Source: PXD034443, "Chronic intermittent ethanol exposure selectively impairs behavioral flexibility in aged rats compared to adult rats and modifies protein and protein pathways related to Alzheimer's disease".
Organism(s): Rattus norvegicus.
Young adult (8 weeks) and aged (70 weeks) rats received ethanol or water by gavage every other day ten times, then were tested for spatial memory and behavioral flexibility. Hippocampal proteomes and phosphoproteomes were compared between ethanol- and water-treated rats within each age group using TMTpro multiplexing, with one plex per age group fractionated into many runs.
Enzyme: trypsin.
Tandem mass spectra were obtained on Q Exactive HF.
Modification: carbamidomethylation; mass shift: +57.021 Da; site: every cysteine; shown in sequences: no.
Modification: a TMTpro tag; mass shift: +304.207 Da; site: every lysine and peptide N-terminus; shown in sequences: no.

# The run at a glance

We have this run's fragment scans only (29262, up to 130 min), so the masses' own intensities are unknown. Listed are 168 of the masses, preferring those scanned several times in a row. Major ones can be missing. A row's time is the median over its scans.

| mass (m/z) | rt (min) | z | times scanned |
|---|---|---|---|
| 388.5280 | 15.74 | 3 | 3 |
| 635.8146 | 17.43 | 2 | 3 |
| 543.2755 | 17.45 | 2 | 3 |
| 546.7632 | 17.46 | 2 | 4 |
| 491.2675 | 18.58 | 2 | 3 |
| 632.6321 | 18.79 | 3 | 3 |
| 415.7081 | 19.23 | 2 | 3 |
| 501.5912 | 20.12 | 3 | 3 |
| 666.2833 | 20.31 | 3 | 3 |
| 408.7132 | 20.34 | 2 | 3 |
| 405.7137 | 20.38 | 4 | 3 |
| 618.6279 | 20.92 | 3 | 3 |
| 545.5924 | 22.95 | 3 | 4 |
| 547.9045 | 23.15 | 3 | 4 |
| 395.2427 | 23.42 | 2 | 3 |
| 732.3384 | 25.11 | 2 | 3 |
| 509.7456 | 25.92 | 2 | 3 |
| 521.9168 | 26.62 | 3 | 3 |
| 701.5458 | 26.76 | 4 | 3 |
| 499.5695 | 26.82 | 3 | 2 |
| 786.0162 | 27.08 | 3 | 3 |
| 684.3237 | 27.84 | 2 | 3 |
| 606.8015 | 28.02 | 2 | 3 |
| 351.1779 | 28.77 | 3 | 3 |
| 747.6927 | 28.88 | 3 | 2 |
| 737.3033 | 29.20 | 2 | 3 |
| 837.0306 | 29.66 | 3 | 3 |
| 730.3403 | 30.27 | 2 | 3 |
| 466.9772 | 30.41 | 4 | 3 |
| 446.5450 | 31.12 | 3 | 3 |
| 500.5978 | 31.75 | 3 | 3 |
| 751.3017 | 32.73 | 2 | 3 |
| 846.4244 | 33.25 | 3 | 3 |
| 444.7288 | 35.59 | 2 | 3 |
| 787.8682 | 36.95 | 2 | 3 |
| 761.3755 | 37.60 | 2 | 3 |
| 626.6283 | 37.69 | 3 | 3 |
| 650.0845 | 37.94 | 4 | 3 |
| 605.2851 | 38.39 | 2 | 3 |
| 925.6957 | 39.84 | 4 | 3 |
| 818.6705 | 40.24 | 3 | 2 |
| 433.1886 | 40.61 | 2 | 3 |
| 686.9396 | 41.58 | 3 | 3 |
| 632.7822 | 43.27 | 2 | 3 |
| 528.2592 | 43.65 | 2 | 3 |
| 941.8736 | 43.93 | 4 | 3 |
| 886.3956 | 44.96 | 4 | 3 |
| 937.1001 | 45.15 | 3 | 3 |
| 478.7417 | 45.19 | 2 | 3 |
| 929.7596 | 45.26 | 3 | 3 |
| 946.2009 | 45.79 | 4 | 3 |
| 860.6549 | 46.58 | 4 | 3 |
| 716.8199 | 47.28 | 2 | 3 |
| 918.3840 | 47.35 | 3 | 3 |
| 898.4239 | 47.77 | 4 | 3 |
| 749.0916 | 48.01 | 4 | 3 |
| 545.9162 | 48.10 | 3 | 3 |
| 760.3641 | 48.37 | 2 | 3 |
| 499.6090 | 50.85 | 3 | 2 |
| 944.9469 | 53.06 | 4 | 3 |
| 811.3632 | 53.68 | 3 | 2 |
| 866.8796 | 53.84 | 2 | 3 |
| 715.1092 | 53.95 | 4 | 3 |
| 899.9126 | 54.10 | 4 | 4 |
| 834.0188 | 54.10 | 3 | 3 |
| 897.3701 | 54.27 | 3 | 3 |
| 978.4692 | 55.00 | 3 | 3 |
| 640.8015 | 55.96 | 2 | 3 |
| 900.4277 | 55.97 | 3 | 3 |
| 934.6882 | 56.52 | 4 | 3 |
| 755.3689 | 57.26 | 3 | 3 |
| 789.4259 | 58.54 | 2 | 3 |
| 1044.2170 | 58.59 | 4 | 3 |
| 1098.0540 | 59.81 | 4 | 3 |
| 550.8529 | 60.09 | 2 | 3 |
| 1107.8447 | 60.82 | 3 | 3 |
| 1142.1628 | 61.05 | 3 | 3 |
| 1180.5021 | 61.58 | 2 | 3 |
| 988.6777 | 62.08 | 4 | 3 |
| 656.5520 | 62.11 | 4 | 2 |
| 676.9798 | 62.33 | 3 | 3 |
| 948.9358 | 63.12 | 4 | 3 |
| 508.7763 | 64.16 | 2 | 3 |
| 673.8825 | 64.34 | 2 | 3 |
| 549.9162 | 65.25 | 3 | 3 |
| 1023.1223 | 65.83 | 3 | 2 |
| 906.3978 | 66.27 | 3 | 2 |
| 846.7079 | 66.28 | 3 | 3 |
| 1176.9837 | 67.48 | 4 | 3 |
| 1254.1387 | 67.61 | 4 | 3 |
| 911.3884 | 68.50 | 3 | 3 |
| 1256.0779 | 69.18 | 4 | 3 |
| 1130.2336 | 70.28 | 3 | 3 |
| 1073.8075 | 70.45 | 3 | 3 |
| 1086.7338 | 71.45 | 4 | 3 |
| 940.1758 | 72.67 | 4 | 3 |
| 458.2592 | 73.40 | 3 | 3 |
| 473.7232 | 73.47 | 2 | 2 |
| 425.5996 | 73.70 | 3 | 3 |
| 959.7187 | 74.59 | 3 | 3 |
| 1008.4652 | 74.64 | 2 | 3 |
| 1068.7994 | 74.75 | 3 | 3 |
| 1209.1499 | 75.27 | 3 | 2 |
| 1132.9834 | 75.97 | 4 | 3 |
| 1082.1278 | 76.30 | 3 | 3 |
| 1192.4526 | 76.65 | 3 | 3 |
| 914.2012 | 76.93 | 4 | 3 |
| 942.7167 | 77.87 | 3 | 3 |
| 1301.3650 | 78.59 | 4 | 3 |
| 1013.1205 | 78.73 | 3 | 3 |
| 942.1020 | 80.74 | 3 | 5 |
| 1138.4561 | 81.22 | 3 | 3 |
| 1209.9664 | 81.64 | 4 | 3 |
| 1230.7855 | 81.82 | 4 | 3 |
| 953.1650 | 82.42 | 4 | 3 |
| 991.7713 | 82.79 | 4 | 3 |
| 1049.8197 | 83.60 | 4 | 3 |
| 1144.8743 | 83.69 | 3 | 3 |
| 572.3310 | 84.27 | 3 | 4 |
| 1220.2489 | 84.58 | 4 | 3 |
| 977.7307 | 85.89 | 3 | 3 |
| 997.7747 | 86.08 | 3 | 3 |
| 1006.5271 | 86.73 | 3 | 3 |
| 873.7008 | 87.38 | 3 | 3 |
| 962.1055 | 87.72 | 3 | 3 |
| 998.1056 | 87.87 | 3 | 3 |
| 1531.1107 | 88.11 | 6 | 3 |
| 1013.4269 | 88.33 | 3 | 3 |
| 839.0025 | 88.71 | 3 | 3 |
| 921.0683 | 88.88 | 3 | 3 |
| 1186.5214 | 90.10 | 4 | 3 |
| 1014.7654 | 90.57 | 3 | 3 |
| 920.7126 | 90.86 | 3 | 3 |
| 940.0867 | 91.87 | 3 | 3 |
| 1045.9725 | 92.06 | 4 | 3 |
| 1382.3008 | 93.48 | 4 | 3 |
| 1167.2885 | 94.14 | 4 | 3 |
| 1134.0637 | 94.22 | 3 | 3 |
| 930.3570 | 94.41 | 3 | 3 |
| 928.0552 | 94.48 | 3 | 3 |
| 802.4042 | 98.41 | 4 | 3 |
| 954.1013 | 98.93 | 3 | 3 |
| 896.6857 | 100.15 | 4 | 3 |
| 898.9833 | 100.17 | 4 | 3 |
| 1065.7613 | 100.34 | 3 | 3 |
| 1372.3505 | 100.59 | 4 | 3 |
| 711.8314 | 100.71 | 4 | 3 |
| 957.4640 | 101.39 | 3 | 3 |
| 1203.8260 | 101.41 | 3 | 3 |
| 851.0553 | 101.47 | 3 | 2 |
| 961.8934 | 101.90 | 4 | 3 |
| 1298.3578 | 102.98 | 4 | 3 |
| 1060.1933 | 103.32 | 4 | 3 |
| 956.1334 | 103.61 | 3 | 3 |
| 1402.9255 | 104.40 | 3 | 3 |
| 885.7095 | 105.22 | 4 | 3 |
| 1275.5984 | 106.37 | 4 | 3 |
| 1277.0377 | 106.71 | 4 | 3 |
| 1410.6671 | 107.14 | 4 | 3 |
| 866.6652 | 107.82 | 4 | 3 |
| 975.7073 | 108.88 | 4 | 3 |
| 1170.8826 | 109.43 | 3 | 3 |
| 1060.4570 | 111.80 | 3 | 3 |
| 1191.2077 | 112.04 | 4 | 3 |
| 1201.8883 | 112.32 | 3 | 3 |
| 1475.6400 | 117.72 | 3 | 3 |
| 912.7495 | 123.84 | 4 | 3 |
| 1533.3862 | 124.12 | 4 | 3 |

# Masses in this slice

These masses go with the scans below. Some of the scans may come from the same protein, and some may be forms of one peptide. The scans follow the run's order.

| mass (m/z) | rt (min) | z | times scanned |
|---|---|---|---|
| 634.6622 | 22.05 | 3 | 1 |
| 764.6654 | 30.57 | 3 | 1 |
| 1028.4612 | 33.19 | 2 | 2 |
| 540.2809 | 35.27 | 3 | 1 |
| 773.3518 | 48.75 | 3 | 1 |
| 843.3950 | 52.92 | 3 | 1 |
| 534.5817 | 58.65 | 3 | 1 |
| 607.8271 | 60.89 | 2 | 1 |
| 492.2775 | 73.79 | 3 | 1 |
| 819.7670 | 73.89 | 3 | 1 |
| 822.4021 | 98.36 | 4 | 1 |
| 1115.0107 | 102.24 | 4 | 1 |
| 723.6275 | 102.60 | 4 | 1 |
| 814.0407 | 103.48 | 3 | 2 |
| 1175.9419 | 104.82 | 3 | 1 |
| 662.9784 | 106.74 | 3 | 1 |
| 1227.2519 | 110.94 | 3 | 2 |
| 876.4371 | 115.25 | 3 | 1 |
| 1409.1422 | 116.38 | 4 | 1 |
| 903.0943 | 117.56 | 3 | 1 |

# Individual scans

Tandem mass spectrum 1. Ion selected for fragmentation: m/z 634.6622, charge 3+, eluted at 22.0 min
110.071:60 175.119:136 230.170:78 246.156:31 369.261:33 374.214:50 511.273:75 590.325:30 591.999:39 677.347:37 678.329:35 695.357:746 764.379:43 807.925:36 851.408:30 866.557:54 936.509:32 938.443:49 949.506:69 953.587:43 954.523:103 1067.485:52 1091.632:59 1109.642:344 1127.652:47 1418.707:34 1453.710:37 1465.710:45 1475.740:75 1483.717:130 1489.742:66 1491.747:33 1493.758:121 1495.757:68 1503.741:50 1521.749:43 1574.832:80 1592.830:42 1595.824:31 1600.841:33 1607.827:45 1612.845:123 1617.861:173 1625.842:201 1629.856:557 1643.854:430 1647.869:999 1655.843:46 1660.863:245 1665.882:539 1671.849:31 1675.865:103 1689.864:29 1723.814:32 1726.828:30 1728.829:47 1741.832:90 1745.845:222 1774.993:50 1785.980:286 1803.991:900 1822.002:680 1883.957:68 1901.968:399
Putative peptide: KESSS(+79.97)PSHQAR, 0.95
From: non-specific serine/threonine protein kinase (Ttbk1, A0A8I5ZQS3)
Annotated peaks:
110.071 60 Imm-H
175.119 136 y1
230.170 78 ?
246.156 31 y2
369.261 33 b1++
374.214 50 y3
511.273 75 y4
590.325 30 ?
591.999 39 ?
677.347 37 y6-H2O
678.329 35 y6-NH3
695.357 746 y6
764.379 43 y7-H3PO4
807.925 36 ?
851.408 30 y8-H3PO4
866.557 54 b2
936.509 32 ?
938.443 49 y9-H3PO4
949.506 69 ?
953.587 43 b3
954.523 103 ?
1067.485 52 y10-H3PO4
1091.632 59 ?
1109.642 344 b5-H3PO4
1127.652 47 ?
1418.707 34 ?
1453.710 37 ?
1465.710 45 ?
1475.740 75 ?
1483.717 130 ?
1489.742 66 ?
1491.747 33 ?
1493.758 121 ?
1495.757 68 ?
1503.741 50 ?
1521.749 43 ?
1574.832 80 ?
1592.830 42 ?
1595.824 31 ?
1600.841 33 ?
1607.827 45 ?
1612.845 123 ?
1617.861 173 ?
1625.842 201 ?
1629.856 557 ?
1643.854 430 ?
1647.869 999 ?
1655.843 46 ?
1660.863 245 ?
1665.882 539 ?
1671.849 31 ?
1675.865 103 ?
1689.864 29 ?
1723.814 32 ?
1726.828 30 ?
1728.829 47 ?
1741.832 90 ?
1745.845 222 ?
1774.993 50 ?
1785.980 286 ?
1803.991 900 ?
1822.002 680 ?
1883.957 68 ?
1901.968 399 precursor

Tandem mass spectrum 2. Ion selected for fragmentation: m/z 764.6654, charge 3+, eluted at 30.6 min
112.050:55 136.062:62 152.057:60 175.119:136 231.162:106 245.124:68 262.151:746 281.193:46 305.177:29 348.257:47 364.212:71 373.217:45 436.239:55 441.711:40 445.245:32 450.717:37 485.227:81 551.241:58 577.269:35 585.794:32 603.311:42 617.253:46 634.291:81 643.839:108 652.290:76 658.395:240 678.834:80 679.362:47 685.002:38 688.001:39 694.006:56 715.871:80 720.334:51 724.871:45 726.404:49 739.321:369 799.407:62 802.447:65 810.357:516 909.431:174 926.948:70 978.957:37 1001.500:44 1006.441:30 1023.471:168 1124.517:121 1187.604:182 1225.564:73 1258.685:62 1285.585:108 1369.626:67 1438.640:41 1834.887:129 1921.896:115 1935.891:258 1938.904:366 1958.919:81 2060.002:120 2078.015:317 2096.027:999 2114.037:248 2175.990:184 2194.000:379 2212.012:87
Putative peptide: RQS(+79.97)SGS(+79.97)TTNVASTSSDSR, 0.85 or RQSS(+79.97)GS(+79.97)TTNVASTSSDSR, 0.10
Same sequence; the site is what is uncertain.
From: Cytoplasmic linker associated protein 1 (Clasp1, A0A1B0GWM1)
Annotated peaks (top candidate):
112.050 55 ?
136.062 62 ?
152.057 60 ?
175.119 136 y1
231.162 106 b1++
245.124 68 y2-NH3
262.151 746 y2
281.193 46 ?
305.177 29 ?
348.257 47 ?
364.212 71 ?
373.217 45 b4-H3PO4++
436.239 55 ?
441.711 40 b5-H2O++
445.245 32 ?
450.717 37 b5++
485.227 81 b6-H3PO4++
551.241 58 y5
577.269 35 ?
585.794 32 ?
603.311 42 ?
617.253 46 ?
634.291 81 ?
643.839 108 ?
652.290 76 y6
658.395 240 b3-H3PO4
678.834 80 ?
679.362 47 ?
685.002 38 ?
688.001 39 ?
694.006 56 ?
715.871 80 ?
720.334 51 ?
724.871 45 ?
726.404 49 ?
739.321 369 y7
799.407 62 ?
802.447 65 b5-H3PO4
810.357 516 y8
909.431 174 y9
926.948 70 ?
978.957 37 ?
1001.500 44 ?
1006.441 30 y10-NH3
1023.471 168 y10
1124.517 121 y11
1187.604 182 ?
1225.564 73 y12
1258.685 62 ?
1285.585 108 b9-H3PO4
1369.626 67 ?
1438.640 41 y15-H3PO4
1834.887 129 ?
1921.896 115 ?
1935.891 258 ?
1938.904 366 ?
1958.919 81 ?
2060.002 120 ?
2078.015 317 ?
2096.027 999 ?
2114.037 248 ?
2175.990 184 ?
2194.000 379 ?
2212.012 87 ?

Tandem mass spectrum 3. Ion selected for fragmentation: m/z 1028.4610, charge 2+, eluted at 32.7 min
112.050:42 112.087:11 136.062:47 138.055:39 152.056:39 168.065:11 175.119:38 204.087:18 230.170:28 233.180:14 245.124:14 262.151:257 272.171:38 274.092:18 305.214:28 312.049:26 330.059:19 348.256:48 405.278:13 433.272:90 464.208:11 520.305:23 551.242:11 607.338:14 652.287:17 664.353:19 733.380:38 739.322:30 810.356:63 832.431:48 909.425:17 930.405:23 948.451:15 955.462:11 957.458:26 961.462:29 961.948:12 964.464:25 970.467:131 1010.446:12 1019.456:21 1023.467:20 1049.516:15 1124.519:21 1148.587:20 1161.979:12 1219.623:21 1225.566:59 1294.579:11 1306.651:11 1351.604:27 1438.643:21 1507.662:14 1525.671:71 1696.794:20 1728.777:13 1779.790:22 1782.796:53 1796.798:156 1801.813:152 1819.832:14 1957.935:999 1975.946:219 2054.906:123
Relative to scan 2, the neutral mass is about 236.07 Da lighter. Recurring here: scan 2's y5, y6, y7, y8, y9, y10, y11 and y12.
Putative peptide: QSSGS(+79.97)TTNVASTSSDSR, 0.98
From: Cytoplasmic linker associated protein 1 (Clasp1, A0A1B0GWM1)
Annotated peaks:
112.050 42 ?
112.087 11 Imm-R-NH3
136.062 47 ?
138.055 39 ?
152.056 39 ?
168.065 11 ?
175.119 38 y1
204.087 18 ?
230.170 28 ?
233.180 14 ?
245.124 14 y2-NH3
262.151 257 y2
272.171 38 ?
274.092 18 ?
305.214 28 tag ion
312.049 26 ?
330.059 19 ?
348.256 48 ?
405.278 13 a1
433.272 90 b1
464.208 11 y4
520.305 23 b2
551.242 11 y5
607.338 14 b3
652.287 17 y6
664.353 19 b4
733.380 38 b5-H3PO4
739.322 30 y7
810.356 63 y8
832.431 48 ?
909.425 17 y9
930.405 23 ?
948.451 15 ?
955.462 11 ?
957.458 26 ?
961.462 29 ?
961.948 12 ?
964.464 25 ?
970.467 131 ?
1010.446 12 ?
1019.456 21 precursor-H2O++
1023.467 20 y10
1049.516 15 b8-H3PO4
1124.519 21 y11
1148.587 20 b9-H3PO4
1161.979 12 ?
1219.623 21 b10-H3PO4
1225.566 59 y12
1294.579 11 y13-H3PO4
1306.651 11 b11-H3PO4
1351.604 27 y14-H3PO4
1438.643 21 y15-H3PO4
1507.662 14 ?
1525.671 71 y16-H3PO4
1696.794 20 b15-H3PO4
1728.777 13 ?
1779.790 22 ?
1782.796 53 ?
1796.798 156 ?
1801.813 152 ?
1819.832 14 ?
1957.935 999 ?
1975.946 219 ?
2054.906 123 ?

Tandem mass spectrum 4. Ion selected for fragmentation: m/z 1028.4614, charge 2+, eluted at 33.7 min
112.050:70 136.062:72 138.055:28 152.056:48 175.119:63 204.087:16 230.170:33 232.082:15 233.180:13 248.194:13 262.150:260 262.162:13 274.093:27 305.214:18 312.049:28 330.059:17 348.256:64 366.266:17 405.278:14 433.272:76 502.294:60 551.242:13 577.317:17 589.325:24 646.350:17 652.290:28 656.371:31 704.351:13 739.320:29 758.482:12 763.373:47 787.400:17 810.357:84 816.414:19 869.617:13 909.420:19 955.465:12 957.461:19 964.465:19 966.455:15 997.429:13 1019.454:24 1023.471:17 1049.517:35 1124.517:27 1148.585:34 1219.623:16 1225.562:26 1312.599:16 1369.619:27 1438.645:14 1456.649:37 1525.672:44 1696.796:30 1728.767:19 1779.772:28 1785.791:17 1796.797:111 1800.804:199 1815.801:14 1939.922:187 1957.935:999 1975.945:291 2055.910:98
Same precursor as scan 3. A modification may sit on another residue here, which would move the fragments between the two sites. Shared peaks include scan 3's y5, y6, y7, y8, y9, y10, y11 and y12.
Putative peptide: QS(+79.97)SGSTTNVASTSSDSR, 0.95
From: Cytoplasmic linker associated protein 1 (Clasp1, A0A1B0GWM1)
Annotated peaks:
112.050 70 ?
136.062 72 ?
138.055 28 ?
152.056 48 ?
175.119 63 y1
204.087 16 ?
230.170 33 ?
232.082 15 ?
233.180 13 ?
248.194 13 ?
262.150 260 y2
262.162 13 ?
274.093 27 ?
305.214 18 tag ion
312.049 28 ?
330.059 17 ?
348.256 64 ?
366.266 17 ?
405.278 14 a1
433.272 76 b1
502.294 60 b2-H3PO4
551.242 13 y5
577.317 17 ?
589.325 24 b3-H3PO4
646.350 17 b4-H3PO4
652.290 28 y6
656.371 31 ?
704.351 13 ?
739.320 29 y7
758.482 12 ?
763.373 47 ?
787.400 17 ?
810.357 84 y8
816.414 19 ?
869.617 13 ?
909.420 19 y9
955.465 12 ?
957.461 19 ?
964.465 19 ?
966.455 15 ?
997.429 13 ?
1019.454 24 precursor-H2O++
1023.471 17 y10
1049.517 35 b8-H3PO4
1124.517 27 y11
1148.585 34 b9-H3PO4
1219.623 16 b10-H3PO4
1225.562 26 y12
1312.599 16 y13
1369.619 27 y14
1438.645 14 y15-H2O
1456.649 37 y15
1525.672 44 y16-H3PO4
1696.796 30 b15-H3PO4
1728.767 19 ?
1779.772 28 ?
1785.791 17 ?
1796.797 111 ?
1800.804 199 ?
1815.801 14 ?
1939.922 187 ?
1957.935 999 ?
1975.945 291 ?
2055.910 98 precursor

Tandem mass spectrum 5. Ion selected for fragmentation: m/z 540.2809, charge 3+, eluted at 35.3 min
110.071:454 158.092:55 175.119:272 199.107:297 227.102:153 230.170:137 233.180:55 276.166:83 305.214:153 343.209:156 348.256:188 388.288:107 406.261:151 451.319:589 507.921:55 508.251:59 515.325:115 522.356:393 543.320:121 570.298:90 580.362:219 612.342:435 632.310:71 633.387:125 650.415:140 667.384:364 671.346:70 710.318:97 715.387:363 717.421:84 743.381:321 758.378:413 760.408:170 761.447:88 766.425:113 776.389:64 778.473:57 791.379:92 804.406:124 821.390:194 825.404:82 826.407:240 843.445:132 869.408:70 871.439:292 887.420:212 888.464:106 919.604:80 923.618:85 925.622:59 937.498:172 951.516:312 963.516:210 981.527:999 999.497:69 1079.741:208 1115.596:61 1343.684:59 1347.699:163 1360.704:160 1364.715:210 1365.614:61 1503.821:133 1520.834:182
Putative peptide: THS(+79.97)MQQAK, 0.99
From: Oxidation resistance protein 1 (Oxr1, Q4V8B0)
Annotated peaks:
110.071 454 Imm-H
158.092 55 ?
175.119 272 ?
199.107 297 ?
227.102 153 ?
230.170 137 ?
233.180 55 ?
276.166 83 ?
305.214 153 tag ion
343.209 156 ?
348.256 188 ?
388.288 107 ?
406.261 151 b1
451.319 589 y1
507.921 55 ?
508.251 59 ?
515.325 115 a2
522.356 393 y2
543.320 121 b2
570.298 90 ?
580.362 219 ?
612.342 435 b3-H3PO4
632.310 71 ?
633.387 125 y3-NH3
650.415 140 y3
667.384 364 ?
671.346 70 ?
710.318 97 b3
715.387 363 ?
717.421 84 ?
743.381 321 b4-H3PO4
758.378 413 ?
760.408 170 ?
761.447 88 y4-NH3
766.425 113 ?
776.389 64 ?
778.473 57 y4
791.379 92 ?
804.406 124 ?
821.390 194 ?
825.404 82 ?
826.407 240 ?
843.445 132 ?
869.408 70 ?
871.439 292 b5-H3PO4
887.420 212 ?
888.464 106 ?
919.604 80 ?
923.618 85 ?
925.622 59 ?
937.498 172 ?
951.516 312 ?
963.516 210 ?
981.527 999 ?
999.497 69 b6-H3PO4
1079.741 208 ?
1115.596 61 y7-H3PO4
1343.684 59 ?
1347.699 163 ?
1360.704 160 ?
1364.715 210 ?
1365.614 61 ?
1503.821 133 ?
1520.834 182 ?

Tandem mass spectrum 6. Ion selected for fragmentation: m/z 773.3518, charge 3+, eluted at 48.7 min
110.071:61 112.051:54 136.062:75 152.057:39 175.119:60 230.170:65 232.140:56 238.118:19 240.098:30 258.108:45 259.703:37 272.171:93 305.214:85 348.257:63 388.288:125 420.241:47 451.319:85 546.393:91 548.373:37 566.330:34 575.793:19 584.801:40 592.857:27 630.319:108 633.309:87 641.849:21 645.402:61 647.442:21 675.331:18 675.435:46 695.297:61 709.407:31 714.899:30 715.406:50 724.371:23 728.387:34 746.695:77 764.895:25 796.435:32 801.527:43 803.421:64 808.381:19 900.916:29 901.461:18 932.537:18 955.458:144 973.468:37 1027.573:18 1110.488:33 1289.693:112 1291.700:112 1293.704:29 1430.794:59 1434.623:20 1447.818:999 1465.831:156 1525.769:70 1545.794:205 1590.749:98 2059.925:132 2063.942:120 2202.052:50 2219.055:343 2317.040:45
Putative peptide: DCDIVSRDGGAAS(+79.97)PATEGR, 0.90
From: Cytoplasmic linker associated protein 1 (Clasp1, A0A1B0GWM1)
Annotated peaks:
110.071 61 ?
112.051 54 ?
136.062 75 ?
152.057 39 ?
175.119 60 y1
230.170 65 ?
232.140 56 y2
238.118 19 ?
240.098 30 ?
258.108 45 ?
259.703 37 ?
272.171 93 ?
305.214 85 tag ion
348.257 63 ?
388.288 125 ?
420.241 47 b1
451.319 85 ?
546.393 91 ?
548.373 37 ?
566.330 34 ?
575.793 19 b7++
584.801 40 ?
592.857 27 ?
630.319 108 y6
633.309 87 b8++
641.849 21 ?
645.402 61 ?
647.442 21 ?
675.331 18 ?
675.435 46 ?
695.297 61 b3
709.407 31 ?
714.899 30 ?
715.406 50 ?
724.371 23 ?
728.387 34 ?
746.695 77 ?
764.895 25 ?
796.435 32 ?
801.527 43 ?
803.421 64 ?
808.381 19 b4
900.916 29 y18-H3PO4++
901.461 18 ?
932.537 18 ?
955.458 144 y11-H3PO4
973.468 37 ?
1027.573 18 ?
1110.488 33 ?
1289.693 112 ?
1291.700 112 ?
1293.704 29 ?
1430.794 59 ?
1434.623 20 ?
1447.818 999 ?
1465.831 156 ?
1525.769 70 y16-H3PO4
1545.794 205 ?
1590.749 98 b13-H3PO4
2059.925 132 ?
2063.942 120 ?
2202.052 50 ?
2219.055 343 ?
2317.040 45 ?

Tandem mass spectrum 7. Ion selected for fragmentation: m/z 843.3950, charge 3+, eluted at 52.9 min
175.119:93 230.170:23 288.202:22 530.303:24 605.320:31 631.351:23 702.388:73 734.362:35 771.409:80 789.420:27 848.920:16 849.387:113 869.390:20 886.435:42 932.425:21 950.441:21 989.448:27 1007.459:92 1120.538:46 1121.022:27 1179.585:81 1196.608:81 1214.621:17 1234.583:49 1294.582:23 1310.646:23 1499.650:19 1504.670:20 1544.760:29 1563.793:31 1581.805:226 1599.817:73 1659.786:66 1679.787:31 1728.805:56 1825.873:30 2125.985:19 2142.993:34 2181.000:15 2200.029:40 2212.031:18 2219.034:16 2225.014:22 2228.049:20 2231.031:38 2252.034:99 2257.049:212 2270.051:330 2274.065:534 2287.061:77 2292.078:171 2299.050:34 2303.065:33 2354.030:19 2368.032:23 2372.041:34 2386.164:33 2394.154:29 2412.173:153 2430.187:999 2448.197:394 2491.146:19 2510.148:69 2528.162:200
Putative peptide: GNEEDTGLNPGRDS(+79.97)ATNQIR, 0.99
From: Receptor-type tyrosine-protein phosphatase zeta (Ptprz1, Q62656)
Annotated peaks:
175.119 93 y1
230.170 23 ?
288.202 22 y2
530.303 24 y4
605.320 31 b3
631.351 23 y5
702.388 73 y6
734.362 35 b4
771.409 80 y7-H3PO4
789.420 27 ?
848.920 16 y16-H3PO4++
849.387 113 b5
869.390 20 y7
886.435 42 y8-H3PO4
932.425 21 b6-H2O
950.441 21 b6
989.448 27 b7-H2O
1007.459 92 b7
1120.538 46 b8
1121.022 27 ?
1179.585 81 ?
1196.608 81 y11-H3PO4
1214.621 17 ?
1234.583 49 b9
1294.582 23 y11
1310.646 23 y12-H3PO4
1499.650 19 ?
1504.670 20 ?
1544.760 29 b12
1563.793 31 ?
1581.805 226 y15-H3PO4
1599.817 73 ?
1659.786 66 b13
1679.787 31 y15
1728.805 56 b14-H3PO4
1825.873 30 y17-H3PO4
2125.985 19 ?
2142.993 34 b18-H3PO4
2181.000 15 ?
2200.029 40 ?
2212.031 18 ?
2219.034 16 ?
2225.014 22 ?
2228.049 20 ?
2231.031 38 ?
2252.034 99 ?
2257.049 212 ?
2270.051 330 ?
2274.065 534 ?
2287.061 77 ?
2292.078 171 ?
2299.050 34 ?
2303.065 33 ?
2354.030 19 ?
2368.032 23 ?
2372.041 34 ?
2386.164 33 ?
2394.154 29 ?
2412.173 153 ?
2430.187 999 ?
2448.197 394 ?
2491.146 19 ?
2510.148 69 ?
2528.162 200 precursor

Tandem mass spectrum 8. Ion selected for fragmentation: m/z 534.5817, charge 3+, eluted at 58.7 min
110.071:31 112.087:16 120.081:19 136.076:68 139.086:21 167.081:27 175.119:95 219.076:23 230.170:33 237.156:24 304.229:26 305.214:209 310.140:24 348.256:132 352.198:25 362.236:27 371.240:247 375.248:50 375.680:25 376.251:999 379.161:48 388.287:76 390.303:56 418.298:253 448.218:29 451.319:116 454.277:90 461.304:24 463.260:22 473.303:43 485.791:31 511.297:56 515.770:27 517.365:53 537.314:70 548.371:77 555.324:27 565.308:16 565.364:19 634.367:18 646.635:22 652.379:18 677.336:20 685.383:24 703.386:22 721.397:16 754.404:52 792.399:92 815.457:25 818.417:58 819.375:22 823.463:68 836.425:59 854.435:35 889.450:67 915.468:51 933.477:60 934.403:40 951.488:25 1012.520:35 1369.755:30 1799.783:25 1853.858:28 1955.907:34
Putative peptide: APPDS(+79.97)PTT(+79.97)PVR, 0.95
From: non-specific serine/threonine protein kinase (Ttbk1, A0A8I5ZQS3)
Annotated peaks:
110.071 31 ?
112.087 16 Imm-R-NH3
120.081 19 ?
136.076 68 ?
139.086 21 ?
167.081 27 ?
175.119 95 y1
219.076 23 ?
230.170 33 ?
237.156 24 ?
304.229 26 ?
305.214 209 tag ion
310.140 24 internal PPD
348.256 132 a1
352.198 25 ?
362.236 27 ?
371.240 247 y3
375.248 50 ?
375.680 25 y6++
376.251 999 b1
379.161 48 ?
388.287 76 ?
390.303 56 ?
418.298 253 ?
448.218 29 ?
451.319 116 ?
454.277 90 y4-H3PO4
461.304 24 ?
463.260 22 ?
473.303 43 b2
485.791 31 ?
511.297 56 ?
515.770 27 ?
517.365 53 ?
537.314 70 ?
548.371 77 ?
555.324 27 y5-H3PO4
565.308 16 ?
565.364 19 ?
634.367 18 ?
646.635 22 ?
652.379 18 y6-H3PO4
677.336 20 ?
685.383 24 b4
703.386 22 ?
721.397 16 ?
754.404 52 b5-H3PO4
792.399 92 ?
815.457 25 ?
818.417 58 ?
819.375 22 y7-H3PO4
823.463 68 ?
836.425 59 ?
854.435 35 ?
889.450 67 ?
915.468 51 ?
933.477 60 ?
934.403 40 y8-H3PO4
951.488 25 ?
1012.520 35 ?
1369.755 30 ?
1799.783 25 ?
1853.858 28 ?
1955.907 34 ?

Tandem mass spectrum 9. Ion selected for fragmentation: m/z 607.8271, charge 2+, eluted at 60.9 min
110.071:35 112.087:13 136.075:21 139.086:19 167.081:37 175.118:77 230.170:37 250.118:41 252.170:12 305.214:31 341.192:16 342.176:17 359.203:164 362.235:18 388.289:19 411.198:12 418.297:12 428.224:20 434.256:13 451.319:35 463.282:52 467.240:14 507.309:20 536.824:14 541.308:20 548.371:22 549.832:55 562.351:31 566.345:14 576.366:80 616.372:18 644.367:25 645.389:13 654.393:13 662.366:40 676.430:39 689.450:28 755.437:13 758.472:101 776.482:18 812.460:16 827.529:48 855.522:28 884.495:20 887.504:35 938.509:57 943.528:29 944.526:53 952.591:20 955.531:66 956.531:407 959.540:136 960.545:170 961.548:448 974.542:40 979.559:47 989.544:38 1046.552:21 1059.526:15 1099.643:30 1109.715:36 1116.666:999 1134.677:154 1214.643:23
Putative peptide: GTIIS(+79.97)PSR, 0.95
From: non-specific serine/threonine protein kinase (Ttbk1, A0A8I5ZQS3)
Annotated peaks:
110.071 35 ?
112.087 13 Imm-R-NH3
136.075 21 ?
139.086 19 ?
167.081 37 ?
175.118 77 y1
230.170 37 ?
250.118 41 ?
252.170 12 ?
305.214 31 tag ion
341.192 16 y3-H2O
342.176 17 y3-NH3
359.203 164 y3
362.235 18 b1
388.289 19 ?
411.198 12 ?
418.297 12 ?
428.224 20 y4-H3PO4
434.256 13 ?
451.319 35 ?
463.282 52 b2
467.240 14 ?
507.309 20 ?
536.824 14 ?
541.308 20 y5-H3PO4
548.371 22 a3
549.832 55 ?
562.351 31 ?
566.345 14 ?
576.366 80 b3
616.372 18 ?
644.367 25 ?
645.389 13 ?
654.393 13 y6-H3PO4
662.366 40 ?
676.430 39 ?
689.450 28 b4
755.437 13 y7-H3PO4
758.472 101 b5-H3PO4
776.482 18 ?
812.460 16 ?
827.529 48 ?
855.522 28 b6-H3PO4
884.495 20 ?
887.504 35 ?
938.509 57 ?
943.528 29 ?
944.526 53 ?
952.591 20 ?
955.531 66 ?
956.531 407 ?
959.540 136 ?
960.545 170 ?
961.548 448 ?
974.542 40 ?
979.559 47 ?
989.544 38 ?
1046.552 21 ?
1059.526 15 ?
1099.643 30 ?
1109.715 36 ?
1116.666 999 ?
1134.677 154 ?
1214.643 23 precursor

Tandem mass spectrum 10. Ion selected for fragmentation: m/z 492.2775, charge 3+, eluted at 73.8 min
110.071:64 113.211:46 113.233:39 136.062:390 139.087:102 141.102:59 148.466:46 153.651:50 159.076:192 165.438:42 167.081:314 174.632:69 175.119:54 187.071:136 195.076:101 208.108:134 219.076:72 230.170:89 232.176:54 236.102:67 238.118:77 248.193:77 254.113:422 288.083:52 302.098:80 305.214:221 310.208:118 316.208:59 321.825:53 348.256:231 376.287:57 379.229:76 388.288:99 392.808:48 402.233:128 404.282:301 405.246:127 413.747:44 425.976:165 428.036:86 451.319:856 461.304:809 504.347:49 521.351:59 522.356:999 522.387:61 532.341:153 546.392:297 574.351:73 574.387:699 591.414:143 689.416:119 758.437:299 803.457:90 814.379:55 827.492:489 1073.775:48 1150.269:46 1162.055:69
Putative peptide: VGLDS(+79.97)PAK, 0.99
From: Palmitoyltransferase ZDHHC23 (Zdhhc23, Q76IC6)
Annotated peaks:
110.071 64 ?
113.211 46 ?
113.233 39 ?
136.062 390 ?
139.087 102 ?
141.102 59 ?
148.466 46 ?
153.651 50 ?
159.076 192 ?
165.438 42 ?
167.081 314 ?
174.632 69 ?
175.119 54 ?
187.071 136 ?
195.076 101 ?
208.108 134 ?
219.076 72 ?
230.170 89 ?
232.176 54 ?
236.102 67 ?
238.118 77 ?
248.193 77 ?
254.113 422 ?
288.083 52 ?
302.098 80 ?
305.214 221 tag ion
310.208 118 y3++
316.208 59 ?
321.825 53 ?
348.256 231 ?
376.287 57 a1
379.229 76 ?
388.288 99 ?
392.808 48 ?
402.233 128 y5-H3PO4++
404.282 301 b1
405.246 127 ?
413.747 44 ?
425.976 165 ?
428.036 86 ?
451.319 856 y1
461.304 809 b2
504.347 49 y2-H2O
521.351 59 ?
522.356 999 y2
522.387 61 ?
532.341 153 ?
546.392 297 a3
574.351 73 ?
574.387 699 b3
591.414 143 ?
689.416 119 b4
758.437 299 b5-H3PO4
803.457 90 y5-H3PO4
814.379 55 ?
827.492 489 ?
1073.775 48 ?
1150.269 46 ?
1162.055 69 ?

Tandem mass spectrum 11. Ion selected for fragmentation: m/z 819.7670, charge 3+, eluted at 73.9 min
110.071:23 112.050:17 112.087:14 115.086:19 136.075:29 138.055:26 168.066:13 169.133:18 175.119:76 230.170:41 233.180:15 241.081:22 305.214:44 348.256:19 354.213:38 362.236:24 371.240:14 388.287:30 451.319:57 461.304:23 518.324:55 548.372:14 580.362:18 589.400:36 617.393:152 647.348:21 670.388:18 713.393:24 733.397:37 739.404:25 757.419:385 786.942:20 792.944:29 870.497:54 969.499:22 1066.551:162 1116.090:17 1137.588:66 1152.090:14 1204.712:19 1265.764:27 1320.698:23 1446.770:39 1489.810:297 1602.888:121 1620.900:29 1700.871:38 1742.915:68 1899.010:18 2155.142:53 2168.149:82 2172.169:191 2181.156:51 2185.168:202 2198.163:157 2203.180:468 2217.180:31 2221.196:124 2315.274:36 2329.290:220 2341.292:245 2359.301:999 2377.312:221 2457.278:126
Putative peptide: GVGVPSS(+79.97)PVRAPPDSPTTPVR, 0.80 or GVGVPS(+79.97)SPVRAPPDSPTTPVR, 0.20
Same sequence; the site is what is uncertain.
From: non-specific serine/threonine protein kinase (Ttbk1, A0A8I5ZQS3)
Annotated peaks (top candidate):
110.071 23 ?
112.050 17 ?
112.087 14 Imm-R-NH3
115.086 19 ?
136.075 29 ?
138.055 26 ?
168.066 13 ?
169.133 18 ?
175.119 76 y1
230.170 41 ?
233.180 15 ?
241.081 22 ?
305.214 44 tag ion
348.256 19 ?
354.213 38 y3-NH3
362.236 24 b1
371.240 14 y3
388.287 30 ?
451.319 57 ?
461.304 23 b2
518.324 55 b3
548.372 14 ?
580.362 18 ?
589.400 36 a4
617.393 152 b4
647.348 21 y12++
670.388 18 y6
713.393 24 ?
733.397 37 ?
739.404 25 y7-H2O
757.419 385 y7
786.942 20 ?
792.944 29 ?
870.497 54 b7-H3PO4
969.499 22 y9
1066.551 162 y10
1116.090 17 ?
1137.588 66 y11
1152.090 14 ?
1204.712 19 ?
1265.764 27 ?
1320.698 23 b10
1446.770 39 ?
1489.810 297 y14
1602.888 121 b14-H3PO4
1620.900 29 ?
1700.871 38 b14
1742.915 68 y17-H3PO4
1899.010 18 y19-H3PO4
2155.142 53 ?
2168.149 82 ?
2172.169 191 ?
2181.156 51 ?
2185.168 202 ?
2198.163 157 ?
2203.180 468 ?
2217.180 31 ?
2221.196 124 ?
2315.274 36 ?
2329.290 220 ?
2341.292 245 ?
2359.301 999 ?
2377.312 221 ?
2457.278 126 precursor

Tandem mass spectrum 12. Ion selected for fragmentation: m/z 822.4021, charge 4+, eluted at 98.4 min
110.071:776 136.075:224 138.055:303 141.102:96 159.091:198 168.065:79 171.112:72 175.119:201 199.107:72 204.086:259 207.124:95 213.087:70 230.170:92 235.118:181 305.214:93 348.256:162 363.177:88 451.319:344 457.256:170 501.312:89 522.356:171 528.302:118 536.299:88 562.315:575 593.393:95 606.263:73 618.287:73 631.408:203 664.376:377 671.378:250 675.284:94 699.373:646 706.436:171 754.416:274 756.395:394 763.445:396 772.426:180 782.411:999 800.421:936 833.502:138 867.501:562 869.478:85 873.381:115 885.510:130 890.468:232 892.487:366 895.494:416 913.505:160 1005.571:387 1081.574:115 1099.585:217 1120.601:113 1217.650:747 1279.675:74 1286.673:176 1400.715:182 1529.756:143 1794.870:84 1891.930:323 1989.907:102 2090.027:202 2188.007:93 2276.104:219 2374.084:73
Putative peptide: EQHTIWPTPHQENS(+79.97)PDLEVYNVIR, 0.99
From: Layilin (Layn, A0ABK0L4T7)
Annotated peaks:
110.071 776 Imm-H
136.075 224 Imm-Y
138.055 303 ?
141.102 96 ?
159.091 198 Imm-W
168.065 79 ?
171.112 72 internal PT-CO
175.119 201 y1
199.107 72 internal PT
204.086 259 ?
207.124 95 internal PH-CO
213.087 70 internal PD
230.170 92 ?
235.118 181 internal PH
305.214 93 tag ion
348.256 162 ?
363.177 88 internal PHQ
451.319 344 ?
457.256 170 b5++
501.312 89 y4
522.356 171 ?
528.302 118 ?
536.299 88 ?
562.315 575 b2
593.393 95 ?
606.263 73 internal PHQEN
618.287 73 ?
631.408 203 ?
664.376 377 y5
671.378 250 a3
675.284 94 ?
699.373 646 b3
706.436 171 ?
754.416 274 ?
756.395 394 ?
763.445 396 y6
772.426 180 a4
782.411 999 b4-H2O
800.421 936 b4
833.502 138 ?
867.501 562 ?
869.478 85 ?
873.381 115 ?
885.510 130 a5
890.468 232 ?
892.487 366 y7
895.494 416 b5-H2O
913.505 160 b5
1005.571 387 y8
1081.574 115 b6-H2O
1099.585 217 b6
1120.601 113 y9
1217.650 747 y10
1279.675 74 b8-H2O
1286.673 176 y11-H3PO4
1400.715 182 y12-H3PO4
1529.756 143 y13-H3PO4
1794.870 84 y15-H3PO4
1891.930 323 y16-H3PO4
1989.907 102 y16
2090.027 202 y18-H3PO4
2188.007 93 y18
2276.104 219 y19-H3PO4
2374.084 73 y19

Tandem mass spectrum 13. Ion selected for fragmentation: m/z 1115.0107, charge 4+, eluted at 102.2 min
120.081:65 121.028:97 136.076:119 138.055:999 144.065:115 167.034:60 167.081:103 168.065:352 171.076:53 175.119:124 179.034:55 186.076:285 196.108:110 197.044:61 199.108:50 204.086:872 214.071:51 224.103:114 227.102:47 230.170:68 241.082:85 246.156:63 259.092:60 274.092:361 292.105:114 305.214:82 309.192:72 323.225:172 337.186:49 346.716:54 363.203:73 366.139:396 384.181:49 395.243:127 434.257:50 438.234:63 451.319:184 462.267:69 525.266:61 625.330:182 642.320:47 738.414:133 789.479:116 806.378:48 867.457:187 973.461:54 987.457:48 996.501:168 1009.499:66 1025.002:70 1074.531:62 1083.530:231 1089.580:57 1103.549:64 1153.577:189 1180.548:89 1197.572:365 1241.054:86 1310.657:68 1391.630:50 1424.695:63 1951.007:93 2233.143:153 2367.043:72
Putative peptide: TS(+79.97)PLTSPTNCSHGGLSPSMLDYDTENLNSEEIYSSLR, 0.50 or TSPLTS(+79.97)PTNCSHGGLSPSMLDYDTENLNSEEIYSSLR, 0.25 or TSPLT(+79.97)SPTNCSHGGLSPSMLDYDTENLNSEEIYSSLR, 0.05 or T(+79.97)SPLTSPTNCSHGGLSPSMLDYDTENLNSEEIYSSLR, 0.05
Same sequence; the site is what is uncertain.
From: Cytoplasmic linker associated protein 1 (Clasp1, A0A1B0GWM1)
Annotated peaks (top candidate):
120.081 65 ?
121.028 97 ?
136.076 119 Imm-Y
138.055 999 ?
144.065 115 ?
167.034 60 ?
167.081 103 ?
168.065 352 ?
171.076 53 ?
175.119 124 y1
179.034 55 ?
186.076 285 ?
196.108 110 ?
197.044 61 ?
199.108 50 ?
204.086 872 ?
214.071 51 ?
224.103 114 ?
227.102 47 ?
230.170 68 ?
241.082 85 ?
246.156 63 ?
259.092 60 ?
274.092 361 ?
292.105 114 ?
305.214 82 tag ion
309.192 72 ?
323.225 172 ?
337.186 49 ?
346.716 54 ?
363.203 73 ?
366.139 396 ?
384.181 49 ?
395.243 127 ?
434.257 50 ?
438.234 63 ?
451.319 184 ?
462.267 69 y4
525.266 61 ?
625.330 182 y5
642.320 47 a3
738.414 133 y6
789.479 116 ?
806.378 48 ?
867.457 187 y7
973.461 54 ?
987.457 48 ?
996.501 168 y8
1009.499 66 ?
1025.002 70 ?
1074.531 62 ?
1083.530 231 y9
1089.580 57 ?
1103.549 64 ?
1153.577 189 ?
1180.548 89 y10-NH3
1197.572 365 y10
1241.054 86 ?
1310.657 68 y11
1391.630 50 ?
1424.695 63 y12
1951.007 93 ?
2233.143 153 ?
2367.043 72 ?

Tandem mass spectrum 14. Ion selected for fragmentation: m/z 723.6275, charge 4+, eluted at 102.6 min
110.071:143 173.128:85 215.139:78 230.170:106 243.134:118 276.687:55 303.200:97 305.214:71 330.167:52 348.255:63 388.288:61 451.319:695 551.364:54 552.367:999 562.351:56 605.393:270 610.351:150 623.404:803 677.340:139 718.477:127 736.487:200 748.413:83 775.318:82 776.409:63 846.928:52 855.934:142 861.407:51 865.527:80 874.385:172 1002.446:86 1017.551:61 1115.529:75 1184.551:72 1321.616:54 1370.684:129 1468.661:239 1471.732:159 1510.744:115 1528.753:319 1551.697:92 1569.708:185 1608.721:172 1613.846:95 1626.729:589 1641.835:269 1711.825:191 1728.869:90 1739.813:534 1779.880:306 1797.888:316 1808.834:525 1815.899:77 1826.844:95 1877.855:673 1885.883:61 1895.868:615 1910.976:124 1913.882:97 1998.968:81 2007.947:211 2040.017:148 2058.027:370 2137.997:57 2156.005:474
Putative peptide: SS(+79.97)SEVGALSHETGLSSLEIATK, 0.50 or SSS(+79.97)EVGALSHETGLSSLEIATK, 0.45 or S(+79.97)SSEVGALSHETGLSSLEIATK, 0.05
Same sequence; the site is what is uncertain.
From: Oxidation resistance protein 1 (Oxr1, Q4V8B0)
Annotated peaks (top candidate):
110.071 143 Imm-H
173.128 85 ?
215.139 78 internal LE-CO
230.170 106 ?
243.134 118 internal LE
276.687 55 y2++
303.200 97 y3-H2O++
305.214 71 tag ion
330.167 52 internal SLE
348.255 63 ?
388.288 61 ?
451.319 695 y1
551.364 54 ?
552.367 999 y2
562.351 56 ?
605.393 270 y3-H2O
610.351 150 ?
623.404 803 y3
677.340 139 b4-H3PO4
718.477 127 y4-H2O
736.487 200 y4
748.413 83 ?
775.318 82 b4
776.409 63 b5-H3PO4
846.928 52 ?
855.934 142 ?
861.407 51 b14-H2O++
865.527 80 y5
874.385 172 b5
1002.446 86 b7
1017.551 61 b8-H3PO4
1115.529 75 b8
1184.551 72 b9-H2O
1321.616 54 b10-H2O
1370.684 129 b11-H3PO4
1468.661 239 b11
1471.732 159 b12-H3PO4
1510.744 115 ?
1528.753 319 b13-H3PO4
1551.697 92 b12-H2O
1569.708 185 b12
1608.721 172 b13-H2O
1613.846 95 ?
1626.729 589 b13
1641.835 269 b14-H3PO4
1711.825 191 a14
1728.869 90 b15-H3PO4
1739.813 534 b14
1779.880 306 ?
1797.888 316 ?
1808.834 525 b15-H2O
1815.899 77 b16-H3PO4
1826.844 95 b15
1877.855 673 ?
1885.883 61 a16
1895.868 615 b16-H2O
1910.976 124 ?
1913.882 97 b16
1998.968 81 ?
2007.947 211 ?
2040.017 148 ?
2058.027 370 b18-H3PO4
2137.997 57 b18-H2O
2156.005 474 b18

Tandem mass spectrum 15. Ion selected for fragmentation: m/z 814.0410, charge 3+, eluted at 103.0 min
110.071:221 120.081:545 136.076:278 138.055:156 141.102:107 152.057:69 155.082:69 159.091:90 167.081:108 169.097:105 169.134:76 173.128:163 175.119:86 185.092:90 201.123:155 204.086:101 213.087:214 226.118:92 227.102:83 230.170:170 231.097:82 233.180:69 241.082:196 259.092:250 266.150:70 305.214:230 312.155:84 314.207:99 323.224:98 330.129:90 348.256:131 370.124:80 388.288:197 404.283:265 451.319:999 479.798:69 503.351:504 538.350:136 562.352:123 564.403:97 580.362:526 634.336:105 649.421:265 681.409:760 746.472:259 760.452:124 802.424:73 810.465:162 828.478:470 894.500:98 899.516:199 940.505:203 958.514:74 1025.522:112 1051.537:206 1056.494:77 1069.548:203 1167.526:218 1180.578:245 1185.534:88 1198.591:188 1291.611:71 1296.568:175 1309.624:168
Putative peptide: VVSS(+79.97)TS(+79.97)EEEEAFTEK, 0.55 or VVS(+79.97)STS(+79.97)EEEEAFTEK, 0.25 or VVSST(+79.97)S(+79.97)EEEEAFTEK, 0.15
Same sequence; the site is what is uncertain.
From: Oxidation resistance protein 1 (Oxr1, Q4V8B0)
Annotated peaks (top candidate):
110.071 221 ?
120.081 545 Imm-F
136.076 278 ?
138.055 156 ?
141.102 107 ?
152.057 69 ?
155.082 69 ?
159.091 90 ?
167.081 108 ?
169.097 105 ?
169.134 76 ?
173.128 163 ?
175.119 86 ?
185.092 90 ?
201.123 155 ?
204.086 101 ?
213.087 214 internal TE-H2O
226.118 92 ?
227.102 83 ?
230.170 170 ?
231.097 82 internal TE
233.180 69 ?
241.082 196 internal EE-H2O
259.092 250 internal EE
266.150 70 ?
305.214 230 tag ion
312.155 84 ?
314.207 99 ?
323.224 98 ?
330.129 90 internal EEA
348.256 131 ?
370.124 80 ?
388.288 197 ?
404.283 265 b1
451.319 999 y1
479.798 69 ?
503.351 504 b2
538.350 136 ?
562.352 123 y2-H2O
564.403 97 ?
580.362 526 y2
634.336 105 ?
649.421 265 ?
681.409 760 y3
746.472 259 ?
760.452 124 b5-H3PO4
802.424 73 ?
810.465 162 y4-H2O
828.478 470 y4
894.500 98 ?
899.516 199 y5
940.505 203 ?
958.514 74 ?
1025.522 112 ?
1051.537 206 ?
1056.494 77 b7-H3PO4
1069.548 203 ?
1167.526 218 ?
1180.578 245 ?
1185.534 88 b8-H3PO4
1198.591 188 ?
1291.611 71 ?
1296.568 175 ?
1309.624 168 ?

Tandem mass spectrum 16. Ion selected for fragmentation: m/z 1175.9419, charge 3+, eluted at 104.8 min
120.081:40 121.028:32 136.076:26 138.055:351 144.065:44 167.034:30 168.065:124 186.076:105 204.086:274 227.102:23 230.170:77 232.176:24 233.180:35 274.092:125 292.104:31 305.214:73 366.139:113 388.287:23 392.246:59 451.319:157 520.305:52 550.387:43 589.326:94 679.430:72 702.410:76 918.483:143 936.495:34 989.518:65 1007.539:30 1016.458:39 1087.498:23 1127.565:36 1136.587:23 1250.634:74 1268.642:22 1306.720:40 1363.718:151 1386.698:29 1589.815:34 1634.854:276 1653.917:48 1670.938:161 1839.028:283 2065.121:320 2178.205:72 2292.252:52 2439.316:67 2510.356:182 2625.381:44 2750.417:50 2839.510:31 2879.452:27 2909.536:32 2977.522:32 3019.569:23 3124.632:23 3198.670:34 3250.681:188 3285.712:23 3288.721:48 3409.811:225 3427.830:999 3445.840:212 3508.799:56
Putative peptide: no peptide assigned

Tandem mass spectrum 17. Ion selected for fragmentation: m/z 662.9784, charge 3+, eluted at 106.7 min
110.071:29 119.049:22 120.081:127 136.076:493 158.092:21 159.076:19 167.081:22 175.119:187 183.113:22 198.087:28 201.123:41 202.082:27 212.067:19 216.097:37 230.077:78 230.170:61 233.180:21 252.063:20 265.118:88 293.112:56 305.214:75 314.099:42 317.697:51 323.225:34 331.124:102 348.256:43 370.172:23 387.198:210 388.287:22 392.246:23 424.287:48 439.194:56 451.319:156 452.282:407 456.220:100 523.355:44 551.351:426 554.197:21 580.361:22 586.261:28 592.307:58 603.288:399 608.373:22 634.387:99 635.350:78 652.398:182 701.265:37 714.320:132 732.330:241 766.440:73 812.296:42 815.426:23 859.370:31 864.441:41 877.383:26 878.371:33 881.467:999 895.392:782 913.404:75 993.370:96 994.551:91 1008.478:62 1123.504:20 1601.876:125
Putative peptide: FVTNDIYEFS(+79.97)PDR, 0.99
From: Layilin (Layn, A0ABK0L4T7)
Annotated peaks:
110.071 29 ?
119.049 22 ?
120.081 127 Imm-F
136.076 493 Imm-Y
158.092 21 y1-NH3
159.076 19 ?
167.081 22 ?
175.119 187 y1
183.113 22 internal VT-H2O
198.087 28 internal TN-H2O
201.123 41 internal VT
202.082 27 internal ND-CO
212.067 19 ?
216.097 37 internal TN
230.077 78 internal ND
230.170 61 ?
233.180 21 ?
252.063 20 ?
265.118 88 internal YE-CO
293.112 56 internal YE
305.214 75 tag ion
314.099 42 ?
317.697 51 ?
323.225 34 ?
331.124 102 internal TND
348.256 43 ?
370.172 23 y3-NH3
387.198 210 y3
388.287 22 ?
392.246 23 ?
424.287 48 a1
439.194 56 ?
451.319 156 ?
452.282 407 b1
456.220 100 y4-H3PO4
523.355 44 a2
551.351 426 b2
554.197 21 y4
580.361 22 ?
586.261 28 ?
592.307 58 ?
603.288 399 y5-H3PO4
608.373 22 ?
634.387 99 b3-H2O
635.350 78 ?
652.398 182 b3
701.265 37 y5
714.320 132 ?
732.330 241 y6-H3PO4
766.440 73 b4
812.296 42 y6-H2O
815.426 23 ?
859.370 31 ?
864.441 41 b5-NH3
877.383 26 ?
878.371 33 ?
881.467 999 b5
895.392 782 y7-H3PO4
913.404 75 ?
993.370 96 y7
994.551 91 b6
1008.478 62 y8-H3PO4
1123.504 20 y9-H3PO4
1601.876 125 ?

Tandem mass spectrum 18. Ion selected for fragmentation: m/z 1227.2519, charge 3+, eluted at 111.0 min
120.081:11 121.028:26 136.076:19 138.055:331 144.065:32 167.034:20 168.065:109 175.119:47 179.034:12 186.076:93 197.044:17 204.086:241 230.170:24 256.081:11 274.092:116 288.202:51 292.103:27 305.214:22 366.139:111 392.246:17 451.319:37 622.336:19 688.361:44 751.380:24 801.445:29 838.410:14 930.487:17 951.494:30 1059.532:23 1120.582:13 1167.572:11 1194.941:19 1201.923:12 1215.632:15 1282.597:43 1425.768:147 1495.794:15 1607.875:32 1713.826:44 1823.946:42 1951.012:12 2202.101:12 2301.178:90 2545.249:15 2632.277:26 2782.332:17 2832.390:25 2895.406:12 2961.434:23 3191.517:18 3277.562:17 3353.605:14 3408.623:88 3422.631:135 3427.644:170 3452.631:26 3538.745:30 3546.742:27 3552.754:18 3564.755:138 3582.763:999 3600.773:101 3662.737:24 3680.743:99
Putative peptide: STEESLSEDVFTESELS(+79.97)PIREELPSSELR, 0.85 or STEESLSEDVFTES(+79.97)ELSPIREELPSSELR, 0.10
Same sequence; the site is what is uncertain.
From: Oxidation resistance protein 1 (Oxr1, Q4V8B0)
Annotated peaks (top candidate):
120.081 11 Imm-F
121.028 26 ?
136.076 19 ?
138.055 331 ?
144.065 32 ?
167.034 20 ?
168.065 109 ?
175.119 47 y1
179.034 12 ?
186.076 93 ?
197.044 17 ?
204.086 241 ?
230.170 24 ?
256.081 11 ?
274.092 116 ?
288.202 51 y2
292.103 27 ?
305.214 22 tag ion
366.139 111 ?
392.246 17 b1
451.319 37 ?
622.336 19 b3
688.361 44 y6
751.380 24 b4
801.445 29 y7
838.410 14 b5
930.487 17 y8
951.494 30 b6
1059.532 23 y9
1120.582 13 ?
1167.572 11 b8
1194.941 19 ?
1201.923 12 ?
1215.632 15 y10
1282.597 43 b9
1425.768 147 y12
1495.794 15 ?
1607.875 32 y14-H3PO4
1713.826 44 ?
1823.946 42 y16-H3PO4
1951.012 12 ?
2202.101 12 ?
2301.178 90 ?
2545.249 15 ?
2632.277 26 ?
2782.332 17 ?
2832.390 25 ?
2895.406 12 ?
2961.434 23 ?
3191.517 18 ?
3277.562 17 ?
3353.605 14 ?
3408.623 88 ?
3422.631 135 ?
3427.644 170 ?
3452.631 26 ?
3538.745 30 ?
3546.742 27 ?
3552.754 18 ?
3564.755 138 ?
3582.763 999 ?
3600.773 101 ?
3662.737 24 ?
3680.743 99 ?

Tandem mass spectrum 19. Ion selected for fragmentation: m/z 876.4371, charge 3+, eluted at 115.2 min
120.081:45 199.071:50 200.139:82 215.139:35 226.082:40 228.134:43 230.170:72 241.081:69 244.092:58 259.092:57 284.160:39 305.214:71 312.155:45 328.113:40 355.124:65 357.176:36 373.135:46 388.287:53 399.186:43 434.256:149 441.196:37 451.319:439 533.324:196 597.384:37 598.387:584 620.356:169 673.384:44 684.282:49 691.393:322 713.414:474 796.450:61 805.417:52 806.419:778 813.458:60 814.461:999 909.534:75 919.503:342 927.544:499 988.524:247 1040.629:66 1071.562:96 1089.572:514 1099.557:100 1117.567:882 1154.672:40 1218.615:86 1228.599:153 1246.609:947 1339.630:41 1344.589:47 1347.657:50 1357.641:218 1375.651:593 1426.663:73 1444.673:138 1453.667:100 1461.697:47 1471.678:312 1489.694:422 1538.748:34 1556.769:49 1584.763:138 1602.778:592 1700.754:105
Putative peptide: EVSADLS(+79.97)EEENLLTDFK, 0.99
From: Receptor-type tyrosine-protein phosphatase zeta (Ptprz1, Q62656)
Annotated peaks:
120.081 45 Imm-F
199.071 50 ?
200.139 82 internal NL-CO
215.139 35 internal LT
226.082 40 internal EN-H2O
228.134 43 internal NL
230.170 72 ?
241.081 69 internal EE-H2O
244.092 58 internal EN
259.092 57 internal EE
284.160 39 ?
305.214 71 tag ion
312.155 45 ?
328.113 40 ?
355.124 65 internal EEN-H2O
357.176 36 internal ENL
373.135 46 internal EEN
388.287 53 ?
399.186 43 ?
434.256 149 b1
441.196 37 ?
451.319 439 y1
533.324 196 b2
597.384 37 ?
598.387 584 y2
620.356 169 b3
673.384 44 b4-H2O
684.282 49 ?
691.393 322 b4
713.414 474 y3
796.450 61 y4-H2O
805.417 52 ?
806.419 778 b5
813.458 60 ?
814.461 999 y4
909.534 75 y5-H2O
919.503 342 b6
927.544 499 y5
988.524 247 b7-H3PO4
1040.629 66 y6
1071.562 96 ?
1089.572 514 ?
1099.557 100 ?
1117.567 882 b8-H3PO4
1154.672 40 y7
1218.615 86 ?
1228.599 153 ?
1246.609 947 b9-H3PO4
1339.630 41 ?
1344.589 47 b9
1347.657 50 ?
1357.641 218 ?
1375.651 593 b10-H3PO4
1426.663 73 ?
1444.673 138 ?
1453.667 100 ?
1461.697 47 ?
1471.678 312 ?
1489.694 422 b11-H3PO4
1538.748 34 ?
1556.769 49 ?
1584.763 138 ?
1602.778 592 b12-H3PO4
1700.754 105 b12

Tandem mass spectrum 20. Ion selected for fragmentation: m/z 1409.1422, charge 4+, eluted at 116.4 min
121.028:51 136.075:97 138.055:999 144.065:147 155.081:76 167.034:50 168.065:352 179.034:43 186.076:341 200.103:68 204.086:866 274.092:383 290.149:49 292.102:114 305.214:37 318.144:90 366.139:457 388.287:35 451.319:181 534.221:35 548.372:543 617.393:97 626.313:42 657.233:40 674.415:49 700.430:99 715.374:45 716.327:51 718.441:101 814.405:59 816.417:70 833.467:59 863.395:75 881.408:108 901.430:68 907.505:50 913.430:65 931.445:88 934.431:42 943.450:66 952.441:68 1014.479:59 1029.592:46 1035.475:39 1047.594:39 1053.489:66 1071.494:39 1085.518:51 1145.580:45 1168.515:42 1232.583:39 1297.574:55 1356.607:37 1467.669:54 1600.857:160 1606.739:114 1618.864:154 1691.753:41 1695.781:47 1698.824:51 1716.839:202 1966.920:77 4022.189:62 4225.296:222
Putative peptide: none found

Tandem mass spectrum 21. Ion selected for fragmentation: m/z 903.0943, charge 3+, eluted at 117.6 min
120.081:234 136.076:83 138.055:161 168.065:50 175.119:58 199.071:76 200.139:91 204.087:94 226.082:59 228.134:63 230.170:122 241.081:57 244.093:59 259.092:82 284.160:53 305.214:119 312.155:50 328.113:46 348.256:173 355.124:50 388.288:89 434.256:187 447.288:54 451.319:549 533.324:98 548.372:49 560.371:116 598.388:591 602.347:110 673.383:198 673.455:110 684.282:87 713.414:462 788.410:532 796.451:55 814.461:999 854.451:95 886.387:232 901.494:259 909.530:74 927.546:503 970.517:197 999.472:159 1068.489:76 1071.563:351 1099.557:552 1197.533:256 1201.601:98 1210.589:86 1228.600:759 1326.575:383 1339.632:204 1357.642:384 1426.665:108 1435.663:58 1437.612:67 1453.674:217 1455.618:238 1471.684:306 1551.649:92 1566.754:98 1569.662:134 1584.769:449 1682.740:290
Relative to scan 19, this peptide measures about 79.97 Da heavier. Recurring here: that scan's b1, b2, y1, y2, y3, y4 and y5. Moved by the same mass: scan 19's b5 to 886.39, b6 to 999.47.
Putative peptide: EVS(+79.97)ADLS(+79.97)EEENLLTDFK, 0.99
From: Receptor-type tyrosine-protein phosphatase zeta (Ptprz1, Q62656)
Annotated peaks:
120.081 234 Imm-F
136.076 83 ?
138.055 161 ?
168.065 50 ?
175.119 58 ?
199.071 76 ?
200.139 91 internal NL-CO
204.087 94 ?
226.082 59 internal EN-H2O
228.134 63 internal NL
230.170 122 ?
241.081 57 internal EE-H2O
244.093 59 internal EN
259.092 82 internal EE
284.160 53 ?
305.214 119 tag ion
312.155 50 ?
328.113 46 ?
348.256 173 ?
355.124 50 ?
388.288 89 ?
434.256 187 b1
447.288 54 ?
451.319 549 y1
533.324 98 b2
548.372 49 ?
560.371 116 ?
598.388 591 y2
602.347 110 b3-H3PO4
673.383 198 b4-H3PO4
673.455 110 ?
684.282 87 ?
713.414 462 y3
788.410 532 b5-H3PO4
796.451 55 y4-H2O
814.461 999 y4
854.451 95 ?
886.387 232 b5
901.494 259 b6-H3PO4
909.530 74 y5-H2O
927.546 503 y5
970.517 197 ?
999.472 159 b6
1068.489 76 b7-H3PO4
1071.563 351 ?
1099.557 552 ?
1197.533 256 b8-H3PO4
1201.601 98 ?
1210.589 86 ?
1228.600 759 ?
1326.575 383 b9-H3PO4
1339.632 204 ?
1357.642 384 ?
1426.665 108 ?
1435.663 58 ?
1437.612 67 ?
1453.674 217 ?
1455.618 238 b10-H3PO4
1471.684 306 ?
1551.649 92 ?
1566.754 98 ?
1569.662 134 b11-H3PO4
1584.769 449 ?
1682.740 290 b12-H3PO4

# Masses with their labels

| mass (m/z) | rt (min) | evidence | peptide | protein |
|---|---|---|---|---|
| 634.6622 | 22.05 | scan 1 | KESSS(+79.97)PSHQAR | Ttbk1 |
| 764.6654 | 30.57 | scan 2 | RQS(+79.97)SGS(+79.97)TTNVASTSSDSR (site uncertain) | Clasp1 |
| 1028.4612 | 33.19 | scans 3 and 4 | QSSGS(+79.97)TTNVASTSSDSR | Clasp1 |
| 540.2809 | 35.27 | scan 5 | THS(+79.97)MQQAK | Oxr1 |
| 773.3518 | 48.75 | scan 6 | DCDIVSRDGGAAS(+79.97)PATEGR | Clasp1 |
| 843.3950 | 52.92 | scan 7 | GNEEDTGLNPGRDS(+79.97)ATNQIR | Ptprz1 |
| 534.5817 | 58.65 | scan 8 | APPDS(+79.97)PTT(+79.97)PVR | Ttbk1 |
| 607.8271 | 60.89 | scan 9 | GTIIS(+79.97)PSR | Ttbk1 |
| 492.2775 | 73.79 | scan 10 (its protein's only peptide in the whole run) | VGLDS(+79.97)PAK | Zdhhc23 (rests on one peptide) |
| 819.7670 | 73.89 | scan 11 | GVGVPSS(+79.97)PVRAPPDSPTTPVR (site uncertain) | Ttbk1 |
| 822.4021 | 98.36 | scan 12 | EQHTIWPTPHQENS(+79.97)PDLEVYNVIR | Layn |
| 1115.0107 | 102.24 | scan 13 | TS(+79.97)PLTSPTNCSHGGLSPSMLDYDTENLNSEEIYSSLR (site uncertain) | Clasp1 |
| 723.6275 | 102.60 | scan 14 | SS(+79.97)SEVGALSHETGLSSLEIATK (site uncertain) | Oxr1 |
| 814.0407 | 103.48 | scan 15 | VVSS(+79.97)TS(+79.97)EEEEAFTEK (site uncertain) | Oxr1 |
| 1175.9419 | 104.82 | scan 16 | unknown | - |
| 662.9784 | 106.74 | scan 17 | FVTNDIYEFS(+79.97)PDR | Layn |
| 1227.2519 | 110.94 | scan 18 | STEESLSEDVFTESELS(+79.97)PIREELPSSELR (site uncertain) | Oxr1 |
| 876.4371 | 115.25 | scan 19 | EVSADLS(+79.97)EEENLLTDFK | Ptprz1 |
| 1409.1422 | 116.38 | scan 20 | unknown | - |
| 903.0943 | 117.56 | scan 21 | EVS(+79.97)ADLS(+79.97)EEENLLTDFK | Ptprz1 |

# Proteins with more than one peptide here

- Scans 1, 8, 9 and 11: 4 peptides of non-specific serine/threonine protein kinase (Ttbk1, A0A8I5ZQS3). These scans cover residues 427-447, 1122-1129 and 1337-1347 of its 1400 residues.
- Scans 2, 3, 4, 6 and 13: 4 peptides of Cytoplasmic linker associated protein 1 (Clasp1, A0A1B0GWM1). These scans cover residues 660-677, 1111-1147 and 1175-1193 of its 1502 residues.
- Scans 5, 14, 15 and 18: 4 peptides of Oxidation resistance protein 1 (Oxr1, Q4V8B0). These scans cover residues 192-206, 323-351, 394-415 and 501-508 of its 839 residues.
- Scans 7, 19 and 21: 2 peptides of Receptor-type tyrosine-protein phosphatase zeta (Ptprz1, Q62656). These scans cover residues 436-455 and 570-586 of its 2316 residues.
- Scans 12 and 17: 2 peptides of Layilin (Layn, A0ABK0L4T7). These scans cover residues 270-293 and 350-362 of its 378 residues.